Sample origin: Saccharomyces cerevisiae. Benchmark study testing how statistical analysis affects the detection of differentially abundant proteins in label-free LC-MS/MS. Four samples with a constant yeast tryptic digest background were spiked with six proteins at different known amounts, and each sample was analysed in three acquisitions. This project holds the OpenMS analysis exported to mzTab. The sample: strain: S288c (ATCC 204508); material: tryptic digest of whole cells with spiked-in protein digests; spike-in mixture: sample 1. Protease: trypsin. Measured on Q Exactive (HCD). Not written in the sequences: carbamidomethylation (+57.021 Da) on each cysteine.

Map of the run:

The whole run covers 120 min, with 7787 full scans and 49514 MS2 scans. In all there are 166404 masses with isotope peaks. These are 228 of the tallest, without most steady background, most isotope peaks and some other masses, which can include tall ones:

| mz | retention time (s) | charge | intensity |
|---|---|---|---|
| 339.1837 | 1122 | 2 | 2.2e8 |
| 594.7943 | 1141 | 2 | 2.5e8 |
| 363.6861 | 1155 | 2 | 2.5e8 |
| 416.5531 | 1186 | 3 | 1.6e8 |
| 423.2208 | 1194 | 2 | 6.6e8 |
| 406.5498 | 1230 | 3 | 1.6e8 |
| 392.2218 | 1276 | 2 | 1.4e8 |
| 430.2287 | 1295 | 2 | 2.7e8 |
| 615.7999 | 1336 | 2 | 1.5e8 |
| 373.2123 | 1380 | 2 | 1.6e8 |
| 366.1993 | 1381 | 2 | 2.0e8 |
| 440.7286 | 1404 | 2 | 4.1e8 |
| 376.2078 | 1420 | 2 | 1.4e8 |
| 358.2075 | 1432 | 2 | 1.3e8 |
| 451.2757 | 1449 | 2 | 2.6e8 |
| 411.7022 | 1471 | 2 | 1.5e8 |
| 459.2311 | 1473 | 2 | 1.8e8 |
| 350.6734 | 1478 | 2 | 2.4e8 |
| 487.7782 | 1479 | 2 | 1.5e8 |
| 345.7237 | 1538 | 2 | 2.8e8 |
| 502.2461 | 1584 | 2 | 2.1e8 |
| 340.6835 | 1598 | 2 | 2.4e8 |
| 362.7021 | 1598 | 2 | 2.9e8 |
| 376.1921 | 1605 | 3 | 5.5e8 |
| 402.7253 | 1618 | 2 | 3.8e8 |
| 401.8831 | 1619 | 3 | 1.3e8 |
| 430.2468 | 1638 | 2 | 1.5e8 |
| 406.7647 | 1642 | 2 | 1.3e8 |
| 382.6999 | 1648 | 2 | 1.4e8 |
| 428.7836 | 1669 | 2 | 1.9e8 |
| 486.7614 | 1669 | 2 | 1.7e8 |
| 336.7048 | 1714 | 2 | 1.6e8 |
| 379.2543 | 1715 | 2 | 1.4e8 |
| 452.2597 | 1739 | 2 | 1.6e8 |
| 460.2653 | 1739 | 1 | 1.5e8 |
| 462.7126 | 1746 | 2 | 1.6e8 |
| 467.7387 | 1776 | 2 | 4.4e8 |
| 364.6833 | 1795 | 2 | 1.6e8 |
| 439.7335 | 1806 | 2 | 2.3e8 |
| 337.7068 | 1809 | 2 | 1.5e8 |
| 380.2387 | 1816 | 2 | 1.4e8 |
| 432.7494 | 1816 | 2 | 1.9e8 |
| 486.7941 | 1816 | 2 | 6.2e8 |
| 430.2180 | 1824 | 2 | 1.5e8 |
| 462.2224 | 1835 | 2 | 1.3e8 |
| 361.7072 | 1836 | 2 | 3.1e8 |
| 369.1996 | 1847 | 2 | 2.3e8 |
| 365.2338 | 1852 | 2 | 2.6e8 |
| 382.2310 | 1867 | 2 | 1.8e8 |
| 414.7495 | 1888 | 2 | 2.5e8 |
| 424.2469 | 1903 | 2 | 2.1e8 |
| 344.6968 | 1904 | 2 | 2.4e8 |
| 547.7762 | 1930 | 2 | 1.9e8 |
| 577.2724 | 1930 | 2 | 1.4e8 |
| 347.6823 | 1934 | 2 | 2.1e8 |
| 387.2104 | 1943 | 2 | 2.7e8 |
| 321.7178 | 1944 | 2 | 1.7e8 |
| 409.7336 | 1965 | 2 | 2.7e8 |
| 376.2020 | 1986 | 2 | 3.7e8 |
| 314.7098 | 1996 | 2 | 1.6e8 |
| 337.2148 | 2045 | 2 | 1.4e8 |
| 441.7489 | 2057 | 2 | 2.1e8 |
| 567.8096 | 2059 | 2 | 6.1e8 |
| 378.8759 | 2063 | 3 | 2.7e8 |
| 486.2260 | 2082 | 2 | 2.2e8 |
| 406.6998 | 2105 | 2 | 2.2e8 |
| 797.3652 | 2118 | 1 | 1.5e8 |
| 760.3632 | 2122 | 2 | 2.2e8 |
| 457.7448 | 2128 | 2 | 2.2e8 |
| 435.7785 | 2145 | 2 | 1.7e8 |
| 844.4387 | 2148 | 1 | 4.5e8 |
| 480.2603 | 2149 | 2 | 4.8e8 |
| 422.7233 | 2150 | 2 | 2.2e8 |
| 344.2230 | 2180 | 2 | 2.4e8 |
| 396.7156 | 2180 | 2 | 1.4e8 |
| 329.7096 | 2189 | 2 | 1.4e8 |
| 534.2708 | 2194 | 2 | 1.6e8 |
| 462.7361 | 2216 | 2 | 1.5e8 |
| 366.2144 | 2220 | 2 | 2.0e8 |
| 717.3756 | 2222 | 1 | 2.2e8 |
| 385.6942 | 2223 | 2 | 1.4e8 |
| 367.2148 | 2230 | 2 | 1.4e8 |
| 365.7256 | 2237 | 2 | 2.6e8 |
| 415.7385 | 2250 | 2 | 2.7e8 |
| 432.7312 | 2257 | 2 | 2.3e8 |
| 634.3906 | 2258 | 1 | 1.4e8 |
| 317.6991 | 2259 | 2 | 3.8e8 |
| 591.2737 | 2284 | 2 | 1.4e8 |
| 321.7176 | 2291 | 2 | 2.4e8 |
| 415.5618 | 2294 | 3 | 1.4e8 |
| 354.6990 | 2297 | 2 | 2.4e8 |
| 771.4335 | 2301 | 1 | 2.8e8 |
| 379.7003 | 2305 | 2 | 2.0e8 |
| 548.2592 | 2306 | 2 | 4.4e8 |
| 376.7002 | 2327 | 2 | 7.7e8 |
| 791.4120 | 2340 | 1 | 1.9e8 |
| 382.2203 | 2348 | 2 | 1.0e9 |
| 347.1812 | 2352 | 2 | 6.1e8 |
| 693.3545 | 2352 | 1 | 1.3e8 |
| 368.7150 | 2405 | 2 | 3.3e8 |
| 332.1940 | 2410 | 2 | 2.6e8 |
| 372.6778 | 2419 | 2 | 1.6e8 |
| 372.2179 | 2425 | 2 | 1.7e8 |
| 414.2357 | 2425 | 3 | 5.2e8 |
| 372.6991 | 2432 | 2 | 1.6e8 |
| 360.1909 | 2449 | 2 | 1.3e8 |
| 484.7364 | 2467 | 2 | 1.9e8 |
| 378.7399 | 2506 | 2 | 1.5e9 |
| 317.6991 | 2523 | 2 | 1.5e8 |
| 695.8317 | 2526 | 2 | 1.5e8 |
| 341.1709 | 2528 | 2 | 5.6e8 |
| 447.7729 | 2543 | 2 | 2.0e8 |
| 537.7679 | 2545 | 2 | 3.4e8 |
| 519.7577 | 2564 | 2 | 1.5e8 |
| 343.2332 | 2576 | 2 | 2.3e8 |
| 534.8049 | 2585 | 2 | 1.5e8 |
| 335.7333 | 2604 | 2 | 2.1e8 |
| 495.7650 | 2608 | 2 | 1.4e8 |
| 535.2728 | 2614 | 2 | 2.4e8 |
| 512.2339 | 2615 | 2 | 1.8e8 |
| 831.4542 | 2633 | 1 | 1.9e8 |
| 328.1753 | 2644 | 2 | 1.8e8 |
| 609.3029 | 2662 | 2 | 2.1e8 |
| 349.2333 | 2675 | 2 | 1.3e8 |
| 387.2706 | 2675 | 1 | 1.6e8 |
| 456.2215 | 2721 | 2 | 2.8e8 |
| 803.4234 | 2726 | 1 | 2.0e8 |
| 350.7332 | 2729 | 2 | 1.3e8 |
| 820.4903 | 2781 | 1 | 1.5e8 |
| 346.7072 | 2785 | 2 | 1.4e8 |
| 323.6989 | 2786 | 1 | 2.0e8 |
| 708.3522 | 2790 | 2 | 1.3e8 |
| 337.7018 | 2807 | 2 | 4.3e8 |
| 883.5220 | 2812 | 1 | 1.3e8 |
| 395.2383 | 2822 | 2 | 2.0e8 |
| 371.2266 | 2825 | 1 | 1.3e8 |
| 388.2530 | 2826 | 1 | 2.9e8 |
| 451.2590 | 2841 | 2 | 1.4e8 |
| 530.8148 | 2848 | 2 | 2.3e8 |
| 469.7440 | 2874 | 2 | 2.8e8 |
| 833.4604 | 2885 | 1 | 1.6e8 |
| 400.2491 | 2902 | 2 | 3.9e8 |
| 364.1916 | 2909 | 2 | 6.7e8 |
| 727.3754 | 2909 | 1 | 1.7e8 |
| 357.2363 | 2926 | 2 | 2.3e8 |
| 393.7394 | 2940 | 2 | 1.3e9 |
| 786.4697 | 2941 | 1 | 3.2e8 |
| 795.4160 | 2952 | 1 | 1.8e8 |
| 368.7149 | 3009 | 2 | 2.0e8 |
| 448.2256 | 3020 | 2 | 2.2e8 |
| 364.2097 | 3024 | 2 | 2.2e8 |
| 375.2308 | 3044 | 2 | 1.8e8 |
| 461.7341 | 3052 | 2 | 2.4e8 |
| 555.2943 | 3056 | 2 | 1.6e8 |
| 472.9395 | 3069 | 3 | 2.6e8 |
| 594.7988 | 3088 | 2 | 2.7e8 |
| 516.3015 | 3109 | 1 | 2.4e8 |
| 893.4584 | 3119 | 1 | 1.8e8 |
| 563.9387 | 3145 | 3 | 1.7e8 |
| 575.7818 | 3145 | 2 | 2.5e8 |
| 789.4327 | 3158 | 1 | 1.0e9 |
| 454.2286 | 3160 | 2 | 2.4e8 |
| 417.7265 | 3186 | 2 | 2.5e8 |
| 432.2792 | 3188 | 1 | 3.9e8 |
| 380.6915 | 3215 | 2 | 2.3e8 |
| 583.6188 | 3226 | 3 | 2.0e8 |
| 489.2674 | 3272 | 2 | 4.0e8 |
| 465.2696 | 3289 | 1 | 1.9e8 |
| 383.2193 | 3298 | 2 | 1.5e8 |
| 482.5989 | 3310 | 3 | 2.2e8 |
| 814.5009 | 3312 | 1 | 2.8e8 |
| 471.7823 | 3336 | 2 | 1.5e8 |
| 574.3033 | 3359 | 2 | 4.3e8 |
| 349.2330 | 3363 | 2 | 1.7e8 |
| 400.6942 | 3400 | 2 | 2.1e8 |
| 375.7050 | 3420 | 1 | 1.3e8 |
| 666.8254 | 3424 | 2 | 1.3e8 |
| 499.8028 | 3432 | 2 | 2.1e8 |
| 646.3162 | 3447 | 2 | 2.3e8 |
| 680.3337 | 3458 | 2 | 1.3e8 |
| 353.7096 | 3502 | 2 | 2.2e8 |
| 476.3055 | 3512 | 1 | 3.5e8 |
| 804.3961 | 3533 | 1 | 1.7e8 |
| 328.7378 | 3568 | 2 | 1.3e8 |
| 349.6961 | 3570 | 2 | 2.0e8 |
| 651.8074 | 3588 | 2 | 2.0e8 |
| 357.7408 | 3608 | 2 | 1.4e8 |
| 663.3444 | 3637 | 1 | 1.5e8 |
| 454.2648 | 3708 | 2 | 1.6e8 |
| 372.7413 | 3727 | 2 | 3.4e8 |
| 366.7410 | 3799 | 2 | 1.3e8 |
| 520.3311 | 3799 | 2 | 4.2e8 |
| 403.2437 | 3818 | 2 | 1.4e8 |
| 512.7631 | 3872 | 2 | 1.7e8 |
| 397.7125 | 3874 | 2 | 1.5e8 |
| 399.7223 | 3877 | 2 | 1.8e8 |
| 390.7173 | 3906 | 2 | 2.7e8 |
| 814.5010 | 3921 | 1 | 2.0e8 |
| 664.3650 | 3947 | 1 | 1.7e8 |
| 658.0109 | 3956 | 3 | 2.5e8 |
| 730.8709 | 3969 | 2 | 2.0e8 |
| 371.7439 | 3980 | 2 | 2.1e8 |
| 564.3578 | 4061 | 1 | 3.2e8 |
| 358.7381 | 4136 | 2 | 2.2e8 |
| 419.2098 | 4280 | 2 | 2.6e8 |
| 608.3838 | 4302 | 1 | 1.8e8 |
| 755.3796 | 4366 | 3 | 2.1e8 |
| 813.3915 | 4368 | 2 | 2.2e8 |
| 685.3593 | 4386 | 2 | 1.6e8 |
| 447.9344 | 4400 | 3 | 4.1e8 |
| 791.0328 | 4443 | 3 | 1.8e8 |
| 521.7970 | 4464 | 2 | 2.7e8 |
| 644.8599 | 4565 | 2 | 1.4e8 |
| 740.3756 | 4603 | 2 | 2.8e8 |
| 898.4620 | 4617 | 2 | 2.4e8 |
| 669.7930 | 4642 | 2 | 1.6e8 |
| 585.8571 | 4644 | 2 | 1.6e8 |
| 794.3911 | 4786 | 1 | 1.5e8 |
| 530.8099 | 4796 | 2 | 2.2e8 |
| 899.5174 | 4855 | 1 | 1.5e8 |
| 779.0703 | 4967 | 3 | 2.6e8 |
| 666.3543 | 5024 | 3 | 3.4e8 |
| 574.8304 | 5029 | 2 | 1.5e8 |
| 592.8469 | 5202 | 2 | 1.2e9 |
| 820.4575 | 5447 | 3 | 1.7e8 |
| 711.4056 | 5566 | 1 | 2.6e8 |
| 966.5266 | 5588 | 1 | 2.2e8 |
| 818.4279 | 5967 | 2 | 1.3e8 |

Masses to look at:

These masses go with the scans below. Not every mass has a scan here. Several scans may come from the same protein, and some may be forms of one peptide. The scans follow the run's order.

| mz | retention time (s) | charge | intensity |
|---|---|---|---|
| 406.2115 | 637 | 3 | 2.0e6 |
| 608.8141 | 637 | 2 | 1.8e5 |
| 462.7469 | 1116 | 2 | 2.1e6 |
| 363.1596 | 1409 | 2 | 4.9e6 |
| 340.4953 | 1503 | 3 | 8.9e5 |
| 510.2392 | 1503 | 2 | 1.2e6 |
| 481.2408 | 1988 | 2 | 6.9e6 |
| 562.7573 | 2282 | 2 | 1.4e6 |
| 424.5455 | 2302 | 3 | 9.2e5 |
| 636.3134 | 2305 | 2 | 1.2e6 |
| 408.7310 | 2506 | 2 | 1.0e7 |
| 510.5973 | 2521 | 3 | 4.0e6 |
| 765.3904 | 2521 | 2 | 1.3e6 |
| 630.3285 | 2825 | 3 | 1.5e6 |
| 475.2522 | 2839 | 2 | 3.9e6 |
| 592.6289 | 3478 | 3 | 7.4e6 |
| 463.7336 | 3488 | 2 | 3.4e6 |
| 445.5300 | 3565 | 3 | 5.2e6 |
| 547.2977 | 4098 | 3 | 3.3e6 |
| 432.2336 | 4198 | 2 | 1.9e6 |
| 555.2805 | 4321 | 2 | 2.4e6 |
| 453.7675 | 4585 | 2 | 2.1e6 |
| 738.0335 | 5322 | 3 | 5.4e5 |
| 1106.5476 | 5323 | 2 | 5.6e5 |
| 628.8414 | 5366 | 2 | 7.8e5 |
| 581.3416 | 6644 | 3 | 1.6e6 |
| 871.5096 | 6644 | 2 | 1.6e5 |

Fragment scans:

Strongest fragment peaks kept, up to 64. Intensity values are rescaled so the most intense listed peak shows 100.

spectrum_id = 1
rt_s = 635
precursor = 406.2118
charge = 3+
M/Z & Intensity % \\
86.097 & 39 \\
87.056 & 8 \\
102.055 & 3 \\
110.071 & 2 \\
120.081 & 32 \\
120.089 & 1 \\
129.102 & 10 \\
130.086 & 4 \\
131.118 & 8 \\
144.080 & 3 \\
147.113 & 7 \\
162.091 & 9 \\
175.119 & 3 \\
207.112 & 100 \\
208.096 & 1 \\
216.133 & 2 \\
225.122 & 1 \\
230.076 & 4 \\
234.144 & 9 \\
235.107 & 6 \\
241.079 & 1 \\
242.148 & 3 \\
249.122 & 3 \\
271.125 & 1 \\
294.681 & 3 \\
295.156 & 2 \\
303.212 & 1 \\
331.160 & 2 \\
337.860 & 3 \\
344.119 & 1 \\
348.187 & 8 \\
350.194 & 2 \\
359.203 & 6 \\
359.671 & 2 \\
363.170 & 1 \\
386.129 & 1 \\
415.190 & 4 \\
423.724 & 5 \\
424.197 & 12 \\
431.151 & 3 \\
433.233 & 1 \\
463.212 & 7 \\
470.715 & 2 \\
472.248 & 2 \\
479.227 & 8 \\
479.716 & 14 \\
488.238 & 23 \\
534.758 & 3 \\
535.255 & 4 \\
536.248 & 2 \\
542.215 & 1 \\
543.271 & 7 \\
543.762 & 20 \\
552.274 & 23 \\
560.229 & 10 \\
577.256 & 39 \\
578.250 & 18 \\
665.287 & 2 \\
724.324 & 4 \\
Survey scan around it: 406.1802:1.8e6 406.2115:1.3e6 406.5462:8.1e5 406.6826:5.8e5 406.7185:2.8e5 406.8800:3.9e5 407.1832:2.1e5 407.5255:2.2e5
Ions assigned: 147.113 = y1 +K | 303.212 = y2 +R | 294.681 = y4++ +RE | 359.203 = y5++ +E | 423.724 = y6++ +E | 488.238 = y7++ +E | 552.274 = y8++ +Q | 242.148 = b2 +LQ | 129.102 = y1-H2O | 130.086 = y1-NH3 | 350.194 = y5-H2O++ | 543.271 = y8-H2O++ | 543.762 = y8-NH3++ | 225.122 = b2-NH3 | 415.190 = int. EER | 86.097 = Imm-L/I | 102.055 = Imm-E
Best match: LQEEERERK
Probability: 95%
Source protein: Small ribosomal subunit protein eS17B (RPS17B, P14127) (or a close relative)

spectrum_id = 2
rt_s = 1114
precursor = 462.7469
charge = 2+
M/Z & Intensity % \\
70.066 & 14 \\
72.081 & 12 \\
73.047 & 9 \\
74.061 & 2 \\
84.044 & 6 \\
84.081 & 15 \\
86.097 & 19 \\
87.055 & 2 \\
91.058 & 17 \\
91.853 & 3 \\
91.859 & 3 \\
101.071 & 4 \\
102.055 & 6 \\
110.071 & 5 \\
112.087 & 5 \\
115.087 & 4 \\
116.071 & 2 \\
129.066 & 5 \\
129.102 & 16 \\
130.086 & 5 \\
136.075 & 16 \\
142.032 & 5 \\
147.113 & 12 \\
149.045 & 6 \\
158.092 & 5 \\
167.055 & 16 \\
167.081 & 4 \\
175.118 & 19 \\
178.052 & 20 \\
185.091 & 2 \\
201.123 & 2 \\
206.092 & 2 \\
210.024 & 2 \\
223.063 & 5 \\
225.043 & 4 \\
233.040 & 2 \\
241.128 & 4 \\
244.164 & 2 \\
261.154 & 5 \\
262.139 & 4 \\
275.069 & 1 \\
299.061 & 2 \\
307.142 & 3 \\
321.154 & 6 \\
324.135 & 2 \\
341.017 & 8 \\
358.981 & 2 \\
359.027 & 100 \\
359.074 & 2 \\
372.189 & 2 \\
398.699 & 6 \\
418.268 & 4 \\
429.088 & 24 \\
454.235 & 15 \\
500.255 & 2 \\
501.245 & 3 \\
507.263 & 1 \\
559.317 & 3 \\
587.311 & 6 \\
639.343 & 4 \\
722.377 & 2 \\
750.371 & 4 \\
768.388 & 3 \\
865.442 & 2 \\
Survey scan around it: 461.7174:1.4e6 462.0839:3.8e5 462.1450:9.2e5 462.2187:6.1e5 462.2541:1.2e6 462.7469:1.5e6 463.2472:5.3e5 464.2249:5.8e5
Ions assigned: 175.118 = y1 +R | 639.343 = y5 | 768.388 = y6 +E | 587.311 = b5 | 750.371 = b6 +Y | 158.092 = y1-NH3 | 321.154 = y2-NH3 | 559.317 = a5 | 722.377 = a6 | 454.235 = precursor-NH3++ | 74.061 = Imm-T | 84.044 = Imm-E-H2O | 86.097 = Imm-L/I | 102.055 = Imm-E | 112.087 = Imm-R-NH3 | 136.075 = Imm-Y
Best match: RETSIYR
Probability: 98%
Source protein: Protein transport protein SEC61 (SEC61, P32915)

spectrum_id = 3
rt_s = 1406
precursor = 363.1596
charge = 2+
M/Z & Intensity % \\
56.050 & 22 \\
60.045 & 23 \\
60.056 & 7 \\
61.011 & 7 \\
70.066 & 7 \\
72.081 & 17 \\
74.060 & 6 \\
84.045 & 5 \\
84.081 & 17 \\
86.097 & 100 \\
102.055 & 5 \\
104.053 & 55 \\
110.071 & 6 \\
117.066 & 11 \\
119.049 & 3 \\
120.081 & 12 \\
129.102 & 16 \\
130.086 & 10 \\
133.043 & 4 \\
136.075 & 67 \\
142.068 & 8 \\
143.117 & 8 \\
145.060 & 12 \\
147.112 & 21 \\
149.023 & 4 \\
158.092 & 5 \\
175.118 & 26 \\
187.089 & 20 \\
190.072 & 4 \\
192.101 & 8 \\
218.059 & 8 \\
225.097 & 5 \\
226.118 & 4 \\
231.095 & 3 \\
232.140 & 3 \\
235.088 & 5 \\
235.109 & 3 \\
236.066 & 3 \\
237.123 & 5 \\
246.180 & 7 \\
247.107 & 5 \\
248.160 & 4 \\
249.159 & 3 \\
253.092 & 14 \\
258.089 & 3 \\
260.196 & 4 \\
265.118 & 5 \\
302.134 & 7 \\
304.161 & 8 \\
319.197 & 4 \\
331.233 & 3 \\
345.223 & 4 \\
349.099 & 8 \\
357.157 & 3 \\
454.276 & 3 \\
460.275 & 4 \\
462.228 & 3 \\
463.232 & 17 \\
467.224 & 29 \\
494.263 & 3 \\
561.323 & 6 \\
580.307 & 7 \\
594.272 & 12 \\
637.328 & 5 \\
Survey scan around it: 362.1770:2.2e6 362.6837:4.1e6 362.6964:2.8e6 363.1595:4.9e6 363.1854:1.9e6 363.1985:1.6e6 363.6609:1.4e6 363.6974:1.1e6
Ions assigned: nothing assigned
Best match: unassigned

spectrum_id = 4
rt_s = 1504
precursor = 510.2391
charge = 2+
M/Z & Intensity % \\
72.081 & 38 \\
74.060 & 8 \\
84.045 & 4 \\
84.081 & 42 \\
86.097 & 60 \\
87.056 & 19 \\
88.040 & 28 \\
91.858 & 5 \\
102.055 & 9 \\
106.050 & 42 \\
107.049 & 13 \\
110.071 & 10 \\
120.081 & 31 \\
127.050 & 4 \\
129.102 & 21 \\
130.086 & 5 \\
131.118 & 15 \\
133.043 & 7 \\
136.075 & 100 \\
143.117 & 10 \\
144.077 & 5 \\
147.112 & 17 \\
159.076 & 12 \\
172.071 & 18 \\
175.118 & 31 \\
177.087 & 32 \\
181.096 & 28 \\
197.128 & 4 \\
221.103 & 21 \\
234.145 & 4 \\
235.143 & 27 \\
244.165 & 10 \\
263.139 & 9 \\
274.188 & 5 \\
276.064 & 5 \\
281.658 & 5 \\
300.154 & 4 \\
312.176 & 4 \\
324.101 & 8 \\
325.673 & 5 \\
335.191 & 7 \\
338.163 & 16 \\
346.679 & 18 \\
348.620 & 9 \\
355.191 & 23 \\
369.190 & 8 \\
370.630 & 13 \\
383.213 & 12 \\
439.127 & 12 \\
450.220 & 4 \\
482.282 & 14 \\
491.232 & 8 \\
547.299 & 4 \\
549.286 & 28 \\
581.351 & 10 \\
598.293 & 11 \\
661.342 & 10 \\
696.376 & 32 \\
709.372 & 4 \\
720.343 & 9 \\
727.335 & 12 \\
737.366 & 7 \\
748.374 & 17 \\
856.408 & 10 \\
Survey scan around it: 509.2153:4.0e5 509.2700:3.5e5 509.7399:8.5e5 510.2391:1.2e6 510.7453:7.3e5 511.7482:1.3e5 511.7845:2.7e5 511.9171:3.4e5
Ions assigned: 175.118 = y1 +R | 312.176 = y2 +H | 383.213 = y3 +A | 482.282 = y4 +V | 581.351 = y5 +V | 696.376 = y6 +D | 856.408 = y7 +C | 324.101 = b2 +YC | 439.127 = b3 +D | 72.081 = Imm-V | 88.040 = Imm-D | 110.071 = Imm-H | 133.043 = Imm-C(cam) | 136.075 = Imm-Y
Best match: YCDVVAHR
Probability: 99%
Source protein: Exosome complex exonuclease DIS3 (DIS3, Q08162)

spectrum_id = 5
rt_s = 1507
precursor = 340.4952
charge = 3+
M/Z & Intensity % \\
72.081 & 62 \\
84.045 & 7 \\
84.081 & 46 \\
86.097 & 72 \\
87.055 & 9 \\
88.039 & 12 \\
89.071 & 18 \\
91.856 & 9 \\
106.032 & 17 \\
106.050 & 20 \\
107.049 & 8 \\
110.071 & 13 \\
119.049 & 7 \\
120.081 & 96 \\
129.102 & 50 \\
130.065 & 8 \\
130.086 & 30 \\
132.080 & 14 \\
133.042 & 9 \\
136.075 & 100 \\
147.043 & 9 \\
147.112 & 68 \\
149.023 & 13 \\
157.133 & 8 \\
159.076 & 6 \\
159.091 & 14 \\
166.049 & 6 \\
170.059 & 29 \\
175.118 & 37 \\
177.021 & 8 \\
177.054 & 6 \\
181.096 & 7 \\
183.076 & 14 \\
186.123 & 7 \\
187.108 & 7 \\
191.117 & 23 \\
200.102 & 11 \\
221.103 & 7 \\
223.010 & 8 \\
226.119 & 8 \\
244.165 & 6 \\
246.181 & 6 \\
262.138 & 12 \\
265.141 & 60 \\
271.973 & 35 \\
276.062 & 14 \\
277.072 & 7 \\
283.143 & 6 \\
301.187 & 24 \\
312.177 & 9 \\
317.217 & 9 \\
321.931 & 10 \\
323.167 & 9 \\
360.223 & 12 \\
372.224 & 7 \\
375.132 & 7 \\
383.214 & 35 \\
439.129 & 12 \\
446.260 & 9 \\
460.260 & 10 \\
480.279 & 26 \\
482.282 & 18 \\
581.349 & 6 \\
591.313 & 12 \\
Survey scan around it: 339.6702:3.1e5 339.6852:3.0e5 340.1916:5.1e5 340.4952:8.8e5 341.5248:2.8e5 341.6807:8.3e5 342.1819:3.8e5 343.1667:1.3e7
The same neutral mass as scan 4, at another charge and at about the same time. The peaks in common include that scan's b3, y1, y2, y3, y4 and y5.
Ions assigned: 175.118 = y1 +R | 312.177 = y2 +H | 383.214 = y3 +A | 482.282 = y4 +V | 581.349 = y5 +V | 439.129 = b3 +YCD | 375.132 = int. CDV | 72.081 = Imm-V | 88.039 = Imm-D | 110.071 = Imm-H | 133.042 = Imm-C(cam) | 136.075 = Imm-Y
Best match: YCDVVAHR
Probability: 99%
Source protein: Exosome complex exonuclease DIS3 (DIS3, Q08162)

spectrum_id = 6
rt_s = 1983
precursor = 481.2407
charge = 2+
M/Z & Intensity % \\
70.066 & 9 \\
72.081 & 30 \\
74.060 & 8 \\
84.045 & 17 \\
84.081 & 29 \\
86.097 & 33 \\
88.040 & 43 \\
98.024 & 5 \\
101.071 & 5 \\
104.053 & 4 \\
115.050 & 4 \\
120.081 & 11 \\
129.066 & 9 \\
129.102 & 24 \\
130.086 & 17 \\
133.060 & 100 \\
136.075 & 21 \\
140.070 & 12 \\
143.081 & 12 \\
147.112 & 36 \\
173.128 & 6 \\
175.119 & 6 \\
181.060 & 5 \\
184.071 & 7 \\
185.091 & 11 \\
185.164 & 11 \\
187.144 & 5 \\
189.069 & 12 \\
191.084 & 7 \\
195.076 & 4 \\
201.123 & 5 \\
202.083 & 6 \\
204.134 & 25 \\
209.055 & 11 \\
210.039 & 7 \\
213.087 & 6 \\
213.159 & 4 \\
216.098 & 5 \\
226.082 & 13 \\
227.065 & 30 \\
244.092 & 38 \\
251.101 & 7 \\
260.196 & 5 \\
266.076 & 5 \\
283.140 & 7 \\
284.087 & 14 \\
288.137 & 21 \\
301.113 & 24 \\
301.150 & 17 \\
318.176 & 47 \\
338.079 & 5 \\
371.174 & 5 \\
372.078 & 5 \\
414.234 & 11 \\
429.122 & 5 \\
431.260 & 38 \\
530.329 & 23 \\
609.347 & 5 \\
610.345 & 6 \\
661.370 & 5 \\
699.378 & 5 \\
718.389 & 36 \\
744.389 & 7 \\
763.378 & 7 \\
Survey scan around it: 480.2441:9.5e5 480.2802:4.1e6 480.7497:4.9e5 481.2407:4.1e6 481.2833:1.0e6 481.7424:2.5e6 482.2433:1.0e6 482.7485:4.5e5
Ions assigned: 147.112 = y1 +K | 204.134 = y2 +G | 318.176 = y3 +N | 431.260 = y4 +I | 530.329 = y5 +V | 661.370 = y6 +M | 718.389 = y7 +G | 244.092 = b2 +DQ | 301.113 = b3 +G | 129.102 = y1-H2O | 130.086 = y1-NH3 | 301.150 = y3-NH3 | 414.234 = y4-NH3 | 226.082 = b2-H2O | 227.065 = b2-NH3 | 284.087 = b3-NH3 | 88.040 = a1 | 216.098 = a2 | 185.164 = int. VI-CO | 189.069 = int. GM | 213.159 = int. VI | 288.137 = int. GMV | 72.081 = Imm-V | 84.045 = Imm-Q-NH3 | 84.081 = Imm-K-NH3 | 86.097 = Imm-L/I | 101.071 = Imm-Q | 104.053 = Imm-M
Best match: DQGMVINGK
Probability: 99%
Source protein: Protein transport protein SEC61 (SEC61, P32915)

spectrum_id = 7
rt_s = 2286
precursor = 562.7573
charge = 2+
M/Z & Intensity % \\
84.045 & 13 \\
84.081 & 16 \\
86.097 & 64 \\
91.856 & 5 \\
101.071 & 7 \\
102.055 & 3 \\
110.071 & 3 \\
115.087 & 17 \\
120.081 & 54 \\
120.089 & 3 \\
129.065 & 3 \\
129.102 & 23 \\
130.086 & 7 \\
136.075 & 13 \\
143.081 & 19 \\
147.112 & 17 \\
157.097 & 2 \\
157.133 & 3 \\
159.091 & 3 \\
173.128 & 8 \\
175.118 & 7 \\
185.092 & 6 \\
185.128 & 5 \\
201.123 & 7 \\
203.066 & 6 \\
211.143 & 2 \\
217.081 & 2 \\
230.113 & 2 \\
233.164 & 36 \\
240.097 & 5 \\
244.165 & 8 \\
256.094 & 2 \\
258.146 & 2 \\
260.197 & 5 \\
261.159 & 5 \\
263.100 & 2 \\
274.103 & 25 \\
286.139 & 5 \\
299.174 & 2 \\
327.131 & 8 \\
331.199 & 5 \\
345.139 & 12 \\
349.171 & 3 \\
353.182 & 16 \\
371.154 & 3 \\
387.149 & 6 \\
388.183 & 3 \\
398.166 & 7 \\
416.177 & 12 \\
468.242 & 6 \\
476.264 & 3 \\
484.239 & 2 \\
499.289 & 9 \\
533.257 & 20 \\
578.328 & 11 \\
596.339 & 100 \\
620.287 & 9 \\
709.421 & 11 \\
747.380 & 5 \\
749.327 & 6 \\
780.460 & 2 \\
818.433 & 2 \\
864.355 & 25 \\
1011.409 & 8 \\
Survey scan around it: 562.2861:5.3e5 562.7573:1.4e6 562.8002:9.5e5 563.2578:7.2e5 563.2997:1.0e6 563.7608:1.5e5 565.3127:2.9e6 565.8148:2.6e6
Ions assigned: 147.112 = y1 +K | 349.171 = y3 +SD | 533.257 = y5 +PS | 620.287 = y6 +S | 749.327 = y7 +E | 864.355 = y8 +D | 261.159 = b2 +LF | 129.102 = y1-H2O | 130.086 = y1-NH3 | 233.164 = a2 | 387.149 = int. PSSD | 84.045 = Imm-E-H2O | 84.081 = Imm-K-NH3 | 86.097 = Imm-L/I | 102.055 = Imm-E | 120.081 = Imm-F
Best match: LFDESPSSDK
Probability: 99%
Source protein: tRNA (cytidine(32)/guanosine(34)-2'-O)-methyltransferase (TRM7, P38238)

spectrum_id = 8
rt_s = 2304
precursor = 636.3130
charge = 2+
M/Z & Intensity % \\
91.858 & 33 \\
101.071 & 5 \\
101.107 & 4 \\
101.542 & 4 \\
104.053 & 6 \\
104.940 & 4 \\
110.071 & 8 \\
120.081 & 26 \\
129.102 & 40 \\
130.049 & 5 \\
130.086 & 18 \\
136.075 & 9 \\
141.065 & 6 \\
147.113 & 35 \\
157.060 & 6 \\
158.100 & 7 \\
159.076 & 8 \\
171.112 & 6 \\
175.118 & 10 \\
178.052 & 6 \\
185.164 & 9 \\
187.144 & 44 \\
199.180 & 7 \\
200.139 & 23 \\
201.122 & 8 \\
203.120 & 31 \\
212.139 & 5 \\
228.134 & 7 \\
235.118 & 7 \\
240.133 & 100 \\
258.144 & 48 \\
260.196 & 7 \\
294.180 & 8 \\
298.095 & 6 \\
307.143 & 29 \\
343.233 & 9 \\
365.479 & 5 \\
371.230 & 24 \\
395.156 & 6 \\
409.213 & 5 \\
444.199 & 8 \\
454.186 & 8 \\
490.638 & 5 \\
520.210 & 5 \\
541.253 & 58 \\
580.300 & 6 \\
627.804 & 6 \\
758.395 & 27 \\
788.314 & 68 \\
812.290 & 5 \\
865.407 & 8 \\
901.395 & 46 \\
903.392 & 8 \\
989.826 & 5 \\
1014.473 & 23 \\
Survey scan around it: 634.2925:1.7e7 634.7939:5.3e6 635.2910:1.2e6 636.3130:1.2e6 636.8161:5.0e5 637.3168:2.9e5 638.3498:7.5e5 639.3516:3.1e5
Ions assigned: 147.113 = y1 +K | 307.143 = y2 +C | 444.199 = y3 +H | 541.253 = y4 +P | 788.314 = y6 +SC | 901.395 = y7 +I | 1014.473 = y8 +L | 159.076 = b2 +GT | 258.144 = b3 +V | 371.230 = b4 +L | 129.102 = y1-H2O | 130.086 = y1-NH3 | 141.065 = b2-H2O | 240.133 = b3-H2O | 343.233 = a4 | 627.804 = precursor-NH3++ | 201.122 = int. TV | 235.118 = int. PH | 298.095 = int. HC | 101.107 = Imm-K | 110.071 = Imm-H
Best match: GTVLISCPHCK
Probability: 99%
Source protein: Mitochondrial protein import protein ZIM17 (ZIM17, P42844)

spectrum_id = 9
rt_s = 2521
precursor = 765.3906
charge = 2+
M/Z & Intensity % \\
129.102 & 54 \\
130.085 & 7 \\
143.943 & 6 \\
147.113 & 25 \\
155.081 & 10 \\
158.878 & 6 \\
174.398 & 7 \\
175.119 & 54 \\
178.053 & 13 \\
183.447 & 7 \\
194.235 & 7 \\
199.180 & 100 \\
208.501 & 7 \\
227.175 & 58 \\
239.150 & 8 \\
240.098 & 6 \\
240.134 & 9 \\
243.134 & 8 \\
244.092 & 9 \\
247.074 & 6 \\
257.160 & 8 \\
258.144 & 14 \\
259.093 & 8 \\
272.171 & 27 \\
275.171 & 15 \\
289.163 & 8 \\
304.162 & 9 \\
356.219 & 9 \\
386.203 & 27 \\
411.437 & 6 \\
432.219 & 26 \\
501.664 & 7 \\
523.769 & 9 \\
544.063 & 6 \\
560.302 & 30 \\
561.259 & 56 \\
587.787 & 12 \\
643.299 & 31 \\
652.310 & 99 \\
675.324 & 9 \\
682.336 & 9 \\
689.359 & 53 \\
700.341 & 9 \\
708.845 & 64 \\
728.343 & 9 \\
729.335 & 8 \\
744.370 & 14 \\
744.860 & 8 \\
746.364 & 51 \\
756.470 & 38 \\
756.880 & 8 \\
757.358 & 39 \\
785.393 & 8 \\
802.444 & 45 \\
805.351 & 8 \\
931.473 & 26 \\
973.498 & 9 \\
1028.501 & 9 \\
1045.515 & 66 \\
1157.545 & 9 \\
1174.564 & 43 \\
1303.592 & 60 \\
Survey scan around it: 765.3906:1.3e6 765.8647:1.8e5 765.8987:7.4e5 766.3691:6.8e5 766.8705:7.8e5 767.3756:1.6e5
Ions assigned: 175.119 = y1 +R | 304.162 = y2 +E | 432.219 = y3 +Q | 561.259 = y4 +E | 689.359 = y5 +K | 802.444 = y6 +L | 931.473 = y7 +E | 1045.515 = y8 +N | 1174.564 = y9 +E | 587.787 = y9++ | 1303.592 = y10 +E | 652.310 = y10++ | 708.845 = y11++ +L | 227.175 = b2 +IL | 356.219 = b3 +E | 728.343 = b6 +ENE | 1028.501 = y8-NH3 | 1157.545 = y9-NH3 | 643.299 = y10-H2O++ | 700.341 = y11-NH3++ | 199.180 = a2 | 756.880 = precursor-NH3++ | 240.134 = int. KE-H2O | 243.134 = int. LE | 244.092 = int. EN | 258.144 = int. KE | 259.093 = int. EE | 386.203 = int. KEQ
Best match: ILEENELKEQER
Probability: 99%
Source protein: a variant or close relative of RNA polymerase-associated protein CTR9 (CTR9, P89105)

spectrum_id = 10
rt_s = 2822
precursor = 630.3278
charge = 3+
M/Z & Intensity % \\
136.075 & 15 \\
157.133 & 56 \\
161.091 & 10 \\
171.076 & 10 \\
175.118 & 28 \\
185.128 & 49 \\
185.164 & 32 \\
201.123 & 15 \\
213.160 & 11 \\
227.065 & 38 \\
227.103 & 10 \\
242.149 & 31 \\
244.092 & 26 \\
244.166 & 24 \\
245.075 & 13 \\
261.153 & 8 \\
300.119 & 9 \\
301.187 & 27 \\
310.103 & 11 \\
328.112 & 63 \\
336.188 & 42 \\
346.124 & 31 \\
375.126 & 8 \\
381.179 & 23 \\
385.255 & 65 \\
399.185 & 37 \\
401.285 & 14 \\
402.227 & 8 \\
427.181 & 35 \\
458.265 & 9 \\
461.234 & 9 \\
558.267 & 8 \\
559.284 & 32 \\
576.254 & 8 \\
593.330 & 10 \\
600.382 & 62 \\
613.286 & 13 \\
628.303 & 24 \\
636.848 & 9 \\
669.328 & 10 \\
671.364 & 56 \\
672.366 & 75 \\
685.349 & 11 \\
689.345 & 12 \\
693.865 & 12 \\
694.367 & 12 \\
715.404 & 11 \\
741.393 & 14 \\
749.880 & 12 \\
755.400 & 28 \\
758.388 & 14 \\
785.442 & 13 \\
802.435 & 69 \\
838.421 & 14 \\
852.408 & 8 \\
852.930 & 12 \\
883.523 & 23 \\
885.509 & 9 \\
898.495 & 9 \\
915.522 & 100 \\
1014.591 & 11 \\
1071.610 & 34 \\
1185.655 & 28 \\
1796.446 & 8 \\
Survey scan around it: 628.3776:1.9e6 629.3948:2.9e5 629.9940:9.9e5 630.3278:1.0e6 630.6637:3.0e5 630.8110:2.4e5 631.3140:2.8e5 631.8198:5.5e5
Ions assigned: 175.118 = y1 +R | 385.255 = y3 +PI | 600.382 = y5 +SK | 715.404 = y6 +D | 802.435 = y7 +S | 915.522 = y8 +L | 458.265 = y8++ | 1014.591 = y9 +V | 1071.610 = y10 +G | 1185.655 = y11 +N | 593.330 = y11++ | 636.848 = y12++ +S | 693.865 = y13++ +N | 758.388 = y14++ +E | 185.128 = b2 +LA | 898.495 = y8-NH3 | 685.349 = y13-NH3++ | 749.880 = y14-NH3++ | 157.133 = a2 | 244.166 = a3 | 185.164 = int. VL-CO | 201.123 = int. LS | 213.160 = int. VL | 244.092 = int. EN | 694.367 = y13++ 13C
Best match: LASTENSNGVLSDSKPIR picked at isotope +1
Probability: 98%
Source protein: Peroxisomal membrane protein PEX30 (PEX30, Q06169)

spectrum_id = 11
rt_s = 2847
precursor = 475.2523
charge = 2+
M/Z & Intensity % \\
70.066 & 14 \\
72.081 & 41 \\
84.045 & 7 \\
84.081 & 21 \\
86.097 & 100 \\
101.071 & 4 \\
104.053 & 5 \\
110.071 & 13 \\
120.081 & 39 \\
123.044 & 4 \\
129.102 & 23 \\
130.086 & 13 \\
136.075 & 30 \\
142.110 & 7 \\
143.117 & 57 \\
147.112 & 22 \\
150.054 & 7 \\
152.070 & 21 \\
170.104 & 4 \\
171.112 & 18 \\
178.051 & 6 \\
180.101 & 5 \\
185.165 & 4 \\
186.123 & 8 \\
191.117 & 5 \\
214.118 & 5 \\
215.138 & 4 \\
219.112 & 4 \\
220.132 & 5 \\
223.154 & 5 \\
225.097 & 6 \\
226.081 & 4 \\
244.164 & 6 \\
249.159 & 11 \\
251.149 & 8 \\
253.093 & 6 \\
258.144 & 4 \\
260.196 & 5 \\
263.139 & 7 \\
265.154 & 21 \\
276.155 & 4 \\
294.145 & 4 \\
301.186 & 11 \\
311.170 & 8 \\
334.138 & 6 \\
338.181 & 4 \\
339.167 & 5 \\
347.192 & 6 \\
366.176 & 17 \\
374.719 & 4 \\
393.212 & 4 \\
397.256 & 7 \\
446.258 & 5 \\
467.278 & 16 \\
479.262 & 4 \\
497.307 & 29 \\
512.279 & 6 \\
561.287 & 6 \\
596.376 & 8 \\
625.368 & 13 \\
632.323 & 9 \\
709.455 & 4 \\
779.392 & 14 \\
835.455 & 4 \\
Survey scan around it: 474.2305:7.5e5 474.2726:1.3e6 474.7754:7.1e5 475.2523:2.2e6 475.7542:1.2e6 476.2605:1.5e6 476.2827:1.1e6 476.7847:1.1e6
Ions assigned: 147.112 = y1 +K | 276.155 = y2 +E | 347.192 = y3 +A | 446.258 = y4 +V | 561.287 = y5 +D | 632.323 = y6 +A | 779.392 = y7 +F | 171.112 = b2 +AV | 129.102 = y1-H2O | 130.086 = y1-NH3 | 258.144 = y2-H2O | 143.117 = a2 | 334.138 = int. FAD | 72.081 = Imm-V | 84.045 = Imm-E-H2O | 84.081 = Imm-K-NH3 | 120.081 = Imm-F
Best match: AVFADVAEK
Probability: 99%
Source protein: Nucleoporin NUP116/NSP116 (NUP116, Q02630)

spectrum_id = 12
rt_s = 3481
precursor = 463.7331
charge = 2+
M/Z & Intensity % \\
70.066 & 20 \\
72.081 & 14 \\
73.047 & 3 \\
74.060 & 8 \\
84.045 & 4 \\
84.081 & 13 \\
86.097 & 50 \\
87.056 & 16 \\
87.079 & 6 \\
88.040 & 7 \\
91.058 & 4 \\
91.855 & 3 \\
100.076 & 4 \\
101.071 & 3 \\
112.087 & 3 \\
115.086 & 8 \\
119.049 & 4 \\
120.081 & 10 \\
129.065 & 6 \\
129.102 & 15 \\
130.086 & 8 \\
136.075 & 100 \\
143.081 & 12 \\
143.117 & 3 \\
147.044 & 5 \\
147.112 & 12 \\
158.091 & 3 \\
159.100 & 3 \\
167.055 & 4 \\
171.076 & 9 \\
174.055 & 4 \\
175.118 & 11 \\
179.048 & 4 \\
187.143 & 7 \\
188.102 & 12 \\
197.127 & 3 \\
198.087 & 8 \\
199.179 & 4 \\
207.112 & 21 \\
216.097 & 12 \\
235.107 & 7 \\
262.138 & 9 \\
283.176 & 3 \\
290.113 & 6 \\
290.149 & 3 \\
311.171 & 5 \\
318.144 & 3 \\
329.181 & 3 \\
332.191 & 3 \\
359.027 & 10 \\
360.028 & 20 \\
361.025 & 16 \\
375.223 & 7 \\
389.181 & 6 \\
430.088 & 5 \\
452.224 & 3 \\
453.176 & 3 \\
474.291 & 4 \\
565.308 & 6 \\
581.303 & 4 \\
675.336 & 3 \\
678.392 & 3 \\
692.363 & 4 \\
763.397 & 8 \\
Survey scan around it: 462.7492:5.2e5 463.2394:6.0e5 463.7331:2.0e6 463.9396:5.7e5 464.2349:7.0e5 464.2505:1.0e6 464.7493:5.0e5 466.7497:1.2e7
Ions assigned: nothing assigned
Best match: unknown

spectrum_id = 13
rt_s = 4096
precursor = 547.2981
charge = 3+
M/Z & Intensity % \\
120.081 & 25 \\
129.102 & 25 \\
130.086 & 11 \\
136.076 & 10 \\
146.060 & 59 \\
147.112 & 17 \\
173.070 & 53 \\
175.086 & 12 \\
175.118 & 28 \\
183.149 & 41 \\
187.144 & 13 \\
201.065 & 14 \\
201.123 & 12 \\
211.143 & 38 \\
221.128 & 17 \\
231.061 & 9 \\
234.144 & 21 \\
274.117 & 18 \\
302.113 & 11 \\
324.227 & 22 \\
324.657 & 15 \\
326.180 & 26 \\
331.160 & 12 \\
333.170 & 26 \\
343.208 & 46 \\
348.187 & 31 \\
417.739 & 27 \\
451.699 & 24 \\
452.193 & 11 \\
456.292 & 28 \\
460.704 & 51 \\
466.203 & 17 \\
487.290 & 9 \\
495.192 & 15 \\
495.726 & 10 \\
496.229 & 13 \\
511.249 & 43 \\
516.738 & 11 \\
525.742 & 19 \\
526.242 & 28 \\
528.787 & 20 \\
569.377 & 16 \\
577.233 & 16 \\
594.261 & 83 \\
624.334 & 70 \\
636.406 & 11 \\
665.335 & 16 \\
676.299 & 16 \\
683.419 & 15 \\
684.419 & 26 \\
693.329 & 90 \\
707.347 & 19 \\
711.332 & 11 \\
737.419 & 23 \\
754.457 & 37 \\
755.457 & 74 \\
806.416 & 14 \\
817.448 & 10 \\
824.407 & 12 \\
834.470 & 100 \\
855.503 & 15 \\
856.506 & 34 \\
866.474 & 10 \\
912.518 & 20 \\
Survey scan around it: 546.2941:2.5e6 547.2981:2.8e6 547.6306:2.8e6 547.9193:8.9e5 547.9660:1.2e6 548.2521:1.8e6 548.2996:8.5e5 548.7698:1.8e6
Ions assigned: 147.112 = y1 +K | 234.144 = y2 +S | 348.187 = y3 +N | 511.249 = y4 +Y | 624.334 = y5 +L | 737.419 = y6 +I | 834.470 = y7 +P | 417.739 = y7++ | 466.203 = b4 | 594.261 = b5 +Q | 693.329 = b6 +V | 806.416 = b7 +L | 129.102 = y1-H2O | 130.086 = y1-NH3 | 331.160 = y3-NH3 | 817.448 = y7-NH3 | 333.170 = b3-H2O | 577.233 = b5-NH3 | 676.299 = b6-NH3 | 665.335 = a6 | 324.227 = int. LPI | 487.290 = int. PILY | 495.192 = int. NHDQ | 136.076 = Imm-Y
Best match: VNHDQVLPILYNSK
Probability: 99%
Source protein: Actin cytoskeleton-regulatory complex protein END3 (END3, P39013)

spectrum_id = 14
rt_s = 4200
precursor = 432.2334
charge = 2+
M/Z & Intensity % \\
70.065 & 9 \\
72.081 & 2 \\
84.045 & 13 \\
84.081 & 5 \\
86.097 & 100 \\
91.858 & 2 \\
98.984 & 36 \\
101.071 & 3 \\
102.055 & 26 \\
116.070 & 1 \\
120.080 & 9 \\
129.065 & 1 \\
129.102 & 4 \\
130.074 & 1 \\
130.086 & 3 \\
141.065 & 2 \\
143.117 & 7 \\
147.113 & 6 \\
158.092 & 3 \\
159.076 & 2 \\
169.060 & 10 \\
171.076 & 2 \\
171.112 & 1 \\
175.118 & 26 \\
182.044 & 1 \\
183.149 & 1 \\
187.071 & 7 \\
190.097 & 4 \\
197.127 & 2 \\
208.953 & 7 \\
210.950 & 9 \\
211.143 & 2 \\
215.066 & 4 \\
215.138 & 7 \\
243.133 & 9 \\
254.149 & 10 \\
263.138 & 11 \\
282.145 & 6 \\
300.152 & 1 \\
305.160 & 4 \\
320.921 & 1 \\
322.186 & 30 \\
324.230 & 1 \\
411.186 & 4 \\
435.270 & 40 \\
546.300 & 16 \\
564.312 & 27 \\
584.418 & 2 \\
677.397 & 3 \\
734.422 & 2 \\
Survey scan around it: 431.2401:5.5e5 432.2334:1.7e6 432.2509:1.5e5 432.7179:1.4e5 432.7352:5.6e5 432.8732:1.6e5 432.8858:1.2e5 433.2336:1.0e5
Ions assigned: 175.118 = y1 +R | 322.186 = y2 +F | 435.270 = y3 +L | 564.312 = y4 +E | 677.397 = y5 +L | 734.422 = y6 +G | 187.071 = b2 +EG | 300.152 = b3 +L | 158.092 = y1-NH3 | 305.160 = y2-NH3 | 546.300 = y4-H2O | 169.060 = b2-H2O | 282.145 = b3-H2O | 411.186 = b4-H2O | 102.055 = a1 | 159.076 = a2 | 143.117 = int. GL-CO | 171.112 = int. GL | 215.138 = int. LE-CO | 243.133 = int. LE | 84.045 = Imm-E-H2O | 86.097 = Imm-L/I | 120.080 = Imm-F
Best match: EGLELFR
Probability: 99%
Source protein: RNA polymerase-associated protein CTR9 (CTR9, P89105)

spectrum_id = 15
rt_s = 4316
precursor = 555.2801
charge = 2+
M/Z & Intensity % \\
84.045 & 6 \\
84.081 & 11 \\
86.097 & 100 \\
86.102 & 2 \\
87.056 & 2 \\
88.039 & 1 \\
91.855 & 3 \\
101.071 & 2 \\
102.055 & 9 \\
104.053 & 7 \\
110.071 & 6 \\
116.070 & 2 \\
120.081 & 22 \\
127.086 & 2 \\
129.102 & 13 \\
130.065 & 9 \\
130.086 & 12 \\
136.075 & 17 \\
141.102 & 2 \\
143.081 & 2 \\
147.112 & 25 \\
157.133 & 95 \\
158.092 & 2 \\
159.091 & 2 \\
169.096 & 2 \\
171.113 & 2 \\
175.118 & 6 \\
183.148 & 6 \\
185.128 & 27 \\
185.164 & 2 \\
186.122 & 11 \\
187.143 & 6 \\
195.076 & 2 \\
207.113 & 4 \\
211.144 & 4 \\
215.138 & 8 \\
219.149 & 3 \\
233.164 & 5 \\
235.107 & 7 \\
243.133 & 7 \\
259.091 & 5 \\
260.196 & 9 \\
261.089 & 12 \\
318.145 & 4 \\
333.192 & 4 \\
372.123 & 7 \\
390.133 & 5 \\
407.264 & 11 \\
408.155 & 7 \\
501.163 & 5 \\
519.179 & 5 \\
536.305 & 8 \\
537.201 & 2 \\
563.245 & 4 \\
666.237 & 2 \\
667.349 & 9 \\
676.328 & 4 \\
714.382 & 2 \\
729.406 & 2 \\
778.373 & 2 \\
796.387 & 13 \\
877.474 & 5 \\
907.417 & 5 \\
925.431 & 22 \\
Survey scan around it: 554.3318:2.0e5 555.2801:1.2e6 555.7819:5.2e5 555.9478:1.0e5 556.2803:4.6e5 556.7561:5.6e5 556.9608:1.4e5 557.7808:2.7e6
Ions assigned: 147.112 = y1 +K | 260.196 = y2 +I | 407.264 = y3 +F | 536.305 = y4 +E | 667.349 = y5 +M | 796.387 = y6 +E | 925.431 = y7 +E | 185.128 = b2 +AL | 129.102 = y1-H2O | 130.086 = y1-NH3 | 778.373 = y6-H2O | 907.417 = y7-H2O | 157.133 = a2 | 215.138 = int. LE-CO | 243.133 = int. LE | 259.091 = int. EE | 261.089 = int. EM | 372.123 = int. EEM-H2O | 390.133 = int. EEM | 408.155 = int. MEF | 537.201 = int. EMEF | 84.045 = Imm-E-H2O | 84.081 = Imm-K-NH3 | 86.097 = Imm-L/I | 102.055 = Imm-E | 104.053 = Imm-M | 120.081 = Imm-F
Best match: ALEEMEFIK
Probability: 99%
Source protein: RNA polymerase-associated protein CTR9 (CTR9, P89105)

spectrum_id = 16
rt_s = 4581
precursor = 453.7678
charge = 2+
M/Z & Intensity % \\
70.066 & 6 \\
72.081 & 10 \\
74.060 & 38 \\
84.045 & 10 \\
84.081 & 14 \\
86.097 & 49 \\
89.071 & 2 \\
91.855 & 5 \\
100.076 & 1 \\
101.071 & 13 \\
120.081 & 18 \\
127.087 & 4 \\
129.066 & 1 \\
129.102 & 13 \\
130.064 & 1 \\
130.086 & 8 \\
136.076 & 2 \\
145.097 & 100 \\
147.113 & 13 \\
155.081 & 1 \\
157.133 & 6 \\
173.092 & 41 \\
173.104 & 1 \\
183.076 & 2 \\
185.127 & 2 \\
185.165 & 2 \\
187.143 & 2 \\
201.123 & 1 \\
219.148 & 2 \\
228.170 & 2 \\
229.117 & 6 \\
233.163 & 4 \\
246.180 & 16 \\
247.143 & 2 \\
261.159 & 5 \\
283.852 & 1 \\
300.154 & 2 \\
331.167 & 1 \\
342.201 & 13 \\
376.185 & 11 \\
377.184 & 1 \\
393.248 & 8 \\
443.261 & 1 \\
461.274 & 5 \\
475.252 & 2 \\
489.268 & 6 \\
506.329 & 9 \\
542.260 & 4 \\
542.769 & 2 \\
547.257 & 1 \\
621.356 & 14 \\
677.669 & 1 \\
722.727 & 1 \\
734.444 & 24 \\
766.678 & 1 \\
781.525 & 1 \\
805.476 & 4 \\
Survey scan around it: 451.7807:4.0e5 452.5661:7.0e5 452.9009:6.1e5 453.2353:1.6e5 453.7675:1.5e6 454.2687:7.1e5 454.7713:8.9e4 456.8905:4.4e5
Ions assigned: 147.113 = y1 +K | 246.180 = y2 +V | 393.248 = y3 +F | 506.329 = y4 +L | 621.356 = y5 +D | 734.444 = y6 +L | 805.476 = y7 +A | 173.092 = b2 +TA | 129.102 = y1-H2O | 130.086 = y1-NH3 | 228.170 = y2-H2O | 155.081 = b2-H2O | 74.060 = a1 | 145.097 = a2 | 157.133 = int. AL-CO | 185.127 = int. AL | 201.123 = int. LD-CO | 219.148 = int. FV-CO | 229.117 = int. LD | 233.163 = int. LF-CO | 247.143 = int. FV | 261.159 = int. LF | 300.154 = int. ALD | 342.201 = int. LDL | 376.185 = int. DLF | 475.252 = int. DLFV | 489.268 = int. LDLF | 72.081 = Imm-V | 84.081 = Imm-K-NH3 | 86.097 = Imm-L/I | 120.081 = Imm-F
Best match: TALDLFVK
Probability: 99%
Source protein: RNA polymerase-associated protein CTR9 (CTR9, P89105)

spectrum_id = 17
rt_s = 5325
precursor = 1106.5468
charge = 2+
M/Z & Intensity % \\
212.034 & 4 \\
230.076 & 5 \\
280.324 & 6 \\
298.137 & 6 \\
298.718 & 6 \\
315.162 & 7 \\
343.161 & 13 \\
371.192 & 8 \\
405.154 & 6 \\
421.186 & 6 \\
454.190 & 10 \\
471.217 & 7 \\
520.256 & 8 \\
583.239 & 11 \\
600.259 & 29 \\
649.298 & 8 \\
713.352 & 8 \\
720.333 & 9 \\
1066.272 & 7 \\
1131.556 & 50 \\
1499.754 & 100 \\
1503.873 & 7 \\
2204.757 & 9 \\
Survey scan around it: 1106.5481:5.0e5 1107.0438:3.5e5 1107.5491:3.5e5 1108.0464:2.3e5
Ions assigned: 421.186 = y3 +CNK | 520.256 = y4 +V | 649.298 = y5 +E | 720.333 = y6 +A | 1131.556 = y10 | 1499.754 = y14 | 230.076 = b2 +ND | 343.161 = b3 +L | 471.217 = b5 +GA | 600.259 = b6 +E | 713.352 = b7 +I | 454.190 = b5-NH3 | 583.239 = b6-NH3 | 315.162 = a3 | 371.192 = int. LGAE
Best match: NDLGAEIPASLPNSLAEVCNK
Probability: 99%
Source protein: Actin cytoskeleton-regulatory complex protein END3 (END3, P39013)

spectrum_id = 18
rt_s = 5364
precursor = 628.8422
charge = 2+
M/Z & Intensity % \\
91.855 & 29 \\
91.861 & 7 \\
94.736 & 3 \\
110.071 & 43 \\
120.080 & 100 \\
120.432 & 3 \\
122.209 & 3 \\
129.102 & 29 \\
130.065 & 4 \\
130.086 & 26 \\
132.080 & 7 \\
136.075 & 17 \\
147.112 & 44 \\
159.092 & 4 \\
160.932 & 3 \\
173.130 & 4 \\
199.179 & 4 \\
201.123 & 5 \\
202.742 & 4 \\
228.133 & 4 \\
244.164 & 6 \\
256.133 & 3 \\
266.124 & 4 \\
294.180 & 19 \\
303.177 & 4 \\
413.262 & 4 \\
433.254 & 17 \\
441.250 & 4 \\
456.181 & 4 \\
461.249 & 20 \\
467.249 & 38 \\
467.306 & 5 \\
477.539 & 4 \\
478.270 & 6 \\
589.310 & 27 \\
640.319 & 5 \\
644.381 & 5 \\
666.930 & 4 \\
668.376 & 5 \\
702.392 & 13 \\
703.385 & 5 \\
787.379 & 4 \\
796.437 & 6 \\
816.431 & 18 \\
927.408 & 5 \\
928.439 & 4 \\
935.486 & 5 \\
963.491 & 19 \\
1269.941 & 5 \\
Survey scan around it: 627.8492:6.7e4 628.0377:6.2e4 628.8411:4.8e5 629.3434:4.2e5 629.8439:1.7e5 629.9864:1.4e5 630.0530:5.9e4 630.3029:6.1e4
Ions assigned: 147.112 = y1 +K | 294.180 = y2 +F | 441.250 = y3 +F | 668.376 = y5 +LN | 796.437 = y6 +Q | 467.249 = y7++ +H | 461.249 = b4 | 589.310 = b5 +Q | 702.392 = b6 +L | 816.431 = b7 +N | 963.491 = b8 +F | 129.102 = y1-H2O | 130.086 = y1-NH3 | 433.254 = a4 | 228.133 = int. LN | 266.124 = int. HQ | 110.071 = Imm-H | 120.080 = Imm-F
Best match: [Gln->pyro-Glu]-QLVHQLNFFK
Probability: 99%
Source protein: NAD(P)H-hydrate epimerase (NNR1, P40165)

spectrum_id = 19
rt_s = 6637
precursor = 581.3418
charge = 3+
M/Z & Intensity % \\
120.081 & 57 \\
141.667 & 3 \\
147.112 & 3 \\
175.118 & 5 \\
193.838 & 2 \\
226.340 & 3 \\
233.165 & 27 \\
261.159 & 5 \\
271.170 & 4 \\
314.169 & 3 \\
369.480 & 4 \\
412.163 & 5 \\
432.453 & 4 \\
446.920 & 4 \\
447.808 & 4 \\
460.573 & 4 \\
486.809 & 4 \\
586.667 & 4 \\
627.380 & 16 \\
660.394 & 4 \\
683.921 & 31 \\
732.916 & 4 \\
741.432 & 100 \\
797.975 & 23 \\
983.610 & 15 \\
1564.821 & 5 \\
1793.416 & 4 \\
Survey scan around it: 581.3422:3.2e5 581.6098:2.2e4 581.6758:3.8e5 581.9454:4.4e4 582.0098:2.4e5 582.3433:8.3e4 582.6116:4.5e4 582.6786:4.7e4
Ions assigned: 175.118 = y1 +R | 660.394 = y5 | 983.610 = y8 +PLL | 627.380 = y10++ +NR | 683.921 = y11++ +L | 741.432 = y12++ +D | 797.975 = y13++ +L | 261.159 = b2 +FL | 732.916 = y12-NH3++ | 233.165 = a2 | 120.081 = Imm-F
Best match: FLDLNRPLLMQILR
Probability: 99%
Source protein: Ceramide very long chain fatty acid hydroxylase SCS7 (SCS7, Q03529)

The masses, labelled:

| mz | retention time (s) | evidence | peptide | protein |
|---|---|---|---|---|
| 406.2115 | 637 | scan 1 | LQEEERERK | RPS17B (or a close relative) |
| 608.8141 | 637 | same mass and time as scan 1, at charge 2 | LQEEERERK | RPS17B (or a close relative) |
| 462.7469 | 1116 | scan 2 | RETSIYR | SEC61 |
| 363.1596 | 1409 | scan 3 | unknown | - |
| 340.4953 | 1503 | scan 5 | YCDVVAHR | DIS3 |
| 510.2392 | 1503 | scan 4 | YCDVVAHR | DIS3 |
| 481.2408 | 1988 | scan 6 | DQGMVINGK | SEC61 |
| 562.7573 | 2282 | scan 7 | LFDESPSSDK | TRM7 |
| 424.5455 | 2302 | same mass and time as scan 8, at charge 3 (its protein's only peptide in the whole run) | GTVLISCPHCK | ZIM17 (rests on one peptide) |
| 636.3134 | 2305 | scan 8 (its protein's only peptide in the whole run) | GTVLISCPHCK | ZIM17 (rests on one peptide) |
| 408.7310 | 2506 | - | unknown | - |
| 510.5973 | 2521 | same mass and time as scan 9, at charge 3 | ILEENELKEQER | a variant or close relative of CTR9 |
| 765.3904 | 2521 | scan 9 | ILEENELKEQER | a variant or close relative of CTR9 |
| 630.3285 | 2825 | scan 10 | LASTENSNGVLSDSKPIR picked at isotope +1 | PEX30 |
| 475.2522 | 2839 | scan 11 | AVFADVAEK | NUP116 |
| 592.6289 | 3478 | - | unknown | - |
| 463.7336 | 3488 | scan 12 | unknown | - |
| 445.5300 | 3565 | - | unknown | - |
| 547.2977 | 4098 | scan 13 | VNHDQVLPILYNSK | END3 |
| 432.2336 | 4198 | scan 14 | EGLELFR | CTR9 |
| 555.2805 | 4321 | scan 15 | ALEEMEFIK | CTR9 |
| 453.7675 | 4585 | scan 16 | TALDLFVK | CTR9 |
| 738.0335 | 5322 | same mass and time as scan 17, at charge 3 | NDLGAEIPASLPNSLAEVCNK | END3 |
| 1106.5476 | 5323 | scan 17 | NDLGAEIPASLPNSLAEVCNK | END3 |
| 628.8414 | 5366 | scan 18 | [Gln->pyro-Glu]-QLVHQLNFFK | NNR1 |
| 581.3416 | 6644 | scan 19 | FLDLNRPLLMQILR | SCS7 |
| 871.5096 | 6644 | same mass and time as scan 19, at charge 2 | FLDLNRPLLMQILR | SCS7 |

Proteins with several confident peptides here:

- Scans 2 and 6: 2 peptides of Protein transport protein SEC61 (SEC61, P32915). These scans cover residues 397-412 of its 480 residues.
- Scans 9, 14, 15 and 16: 4 peptides of RNA polymerase-associated protein CTR9 (CTR9, P89105) or of its close relatives.
- Scans 13 and 17: 2 peptides of Actin cytoskeleton-regulatory complex protein END3 (END3, P39013). These scans cover residues 26-39 and 201-221 of its 349 residues.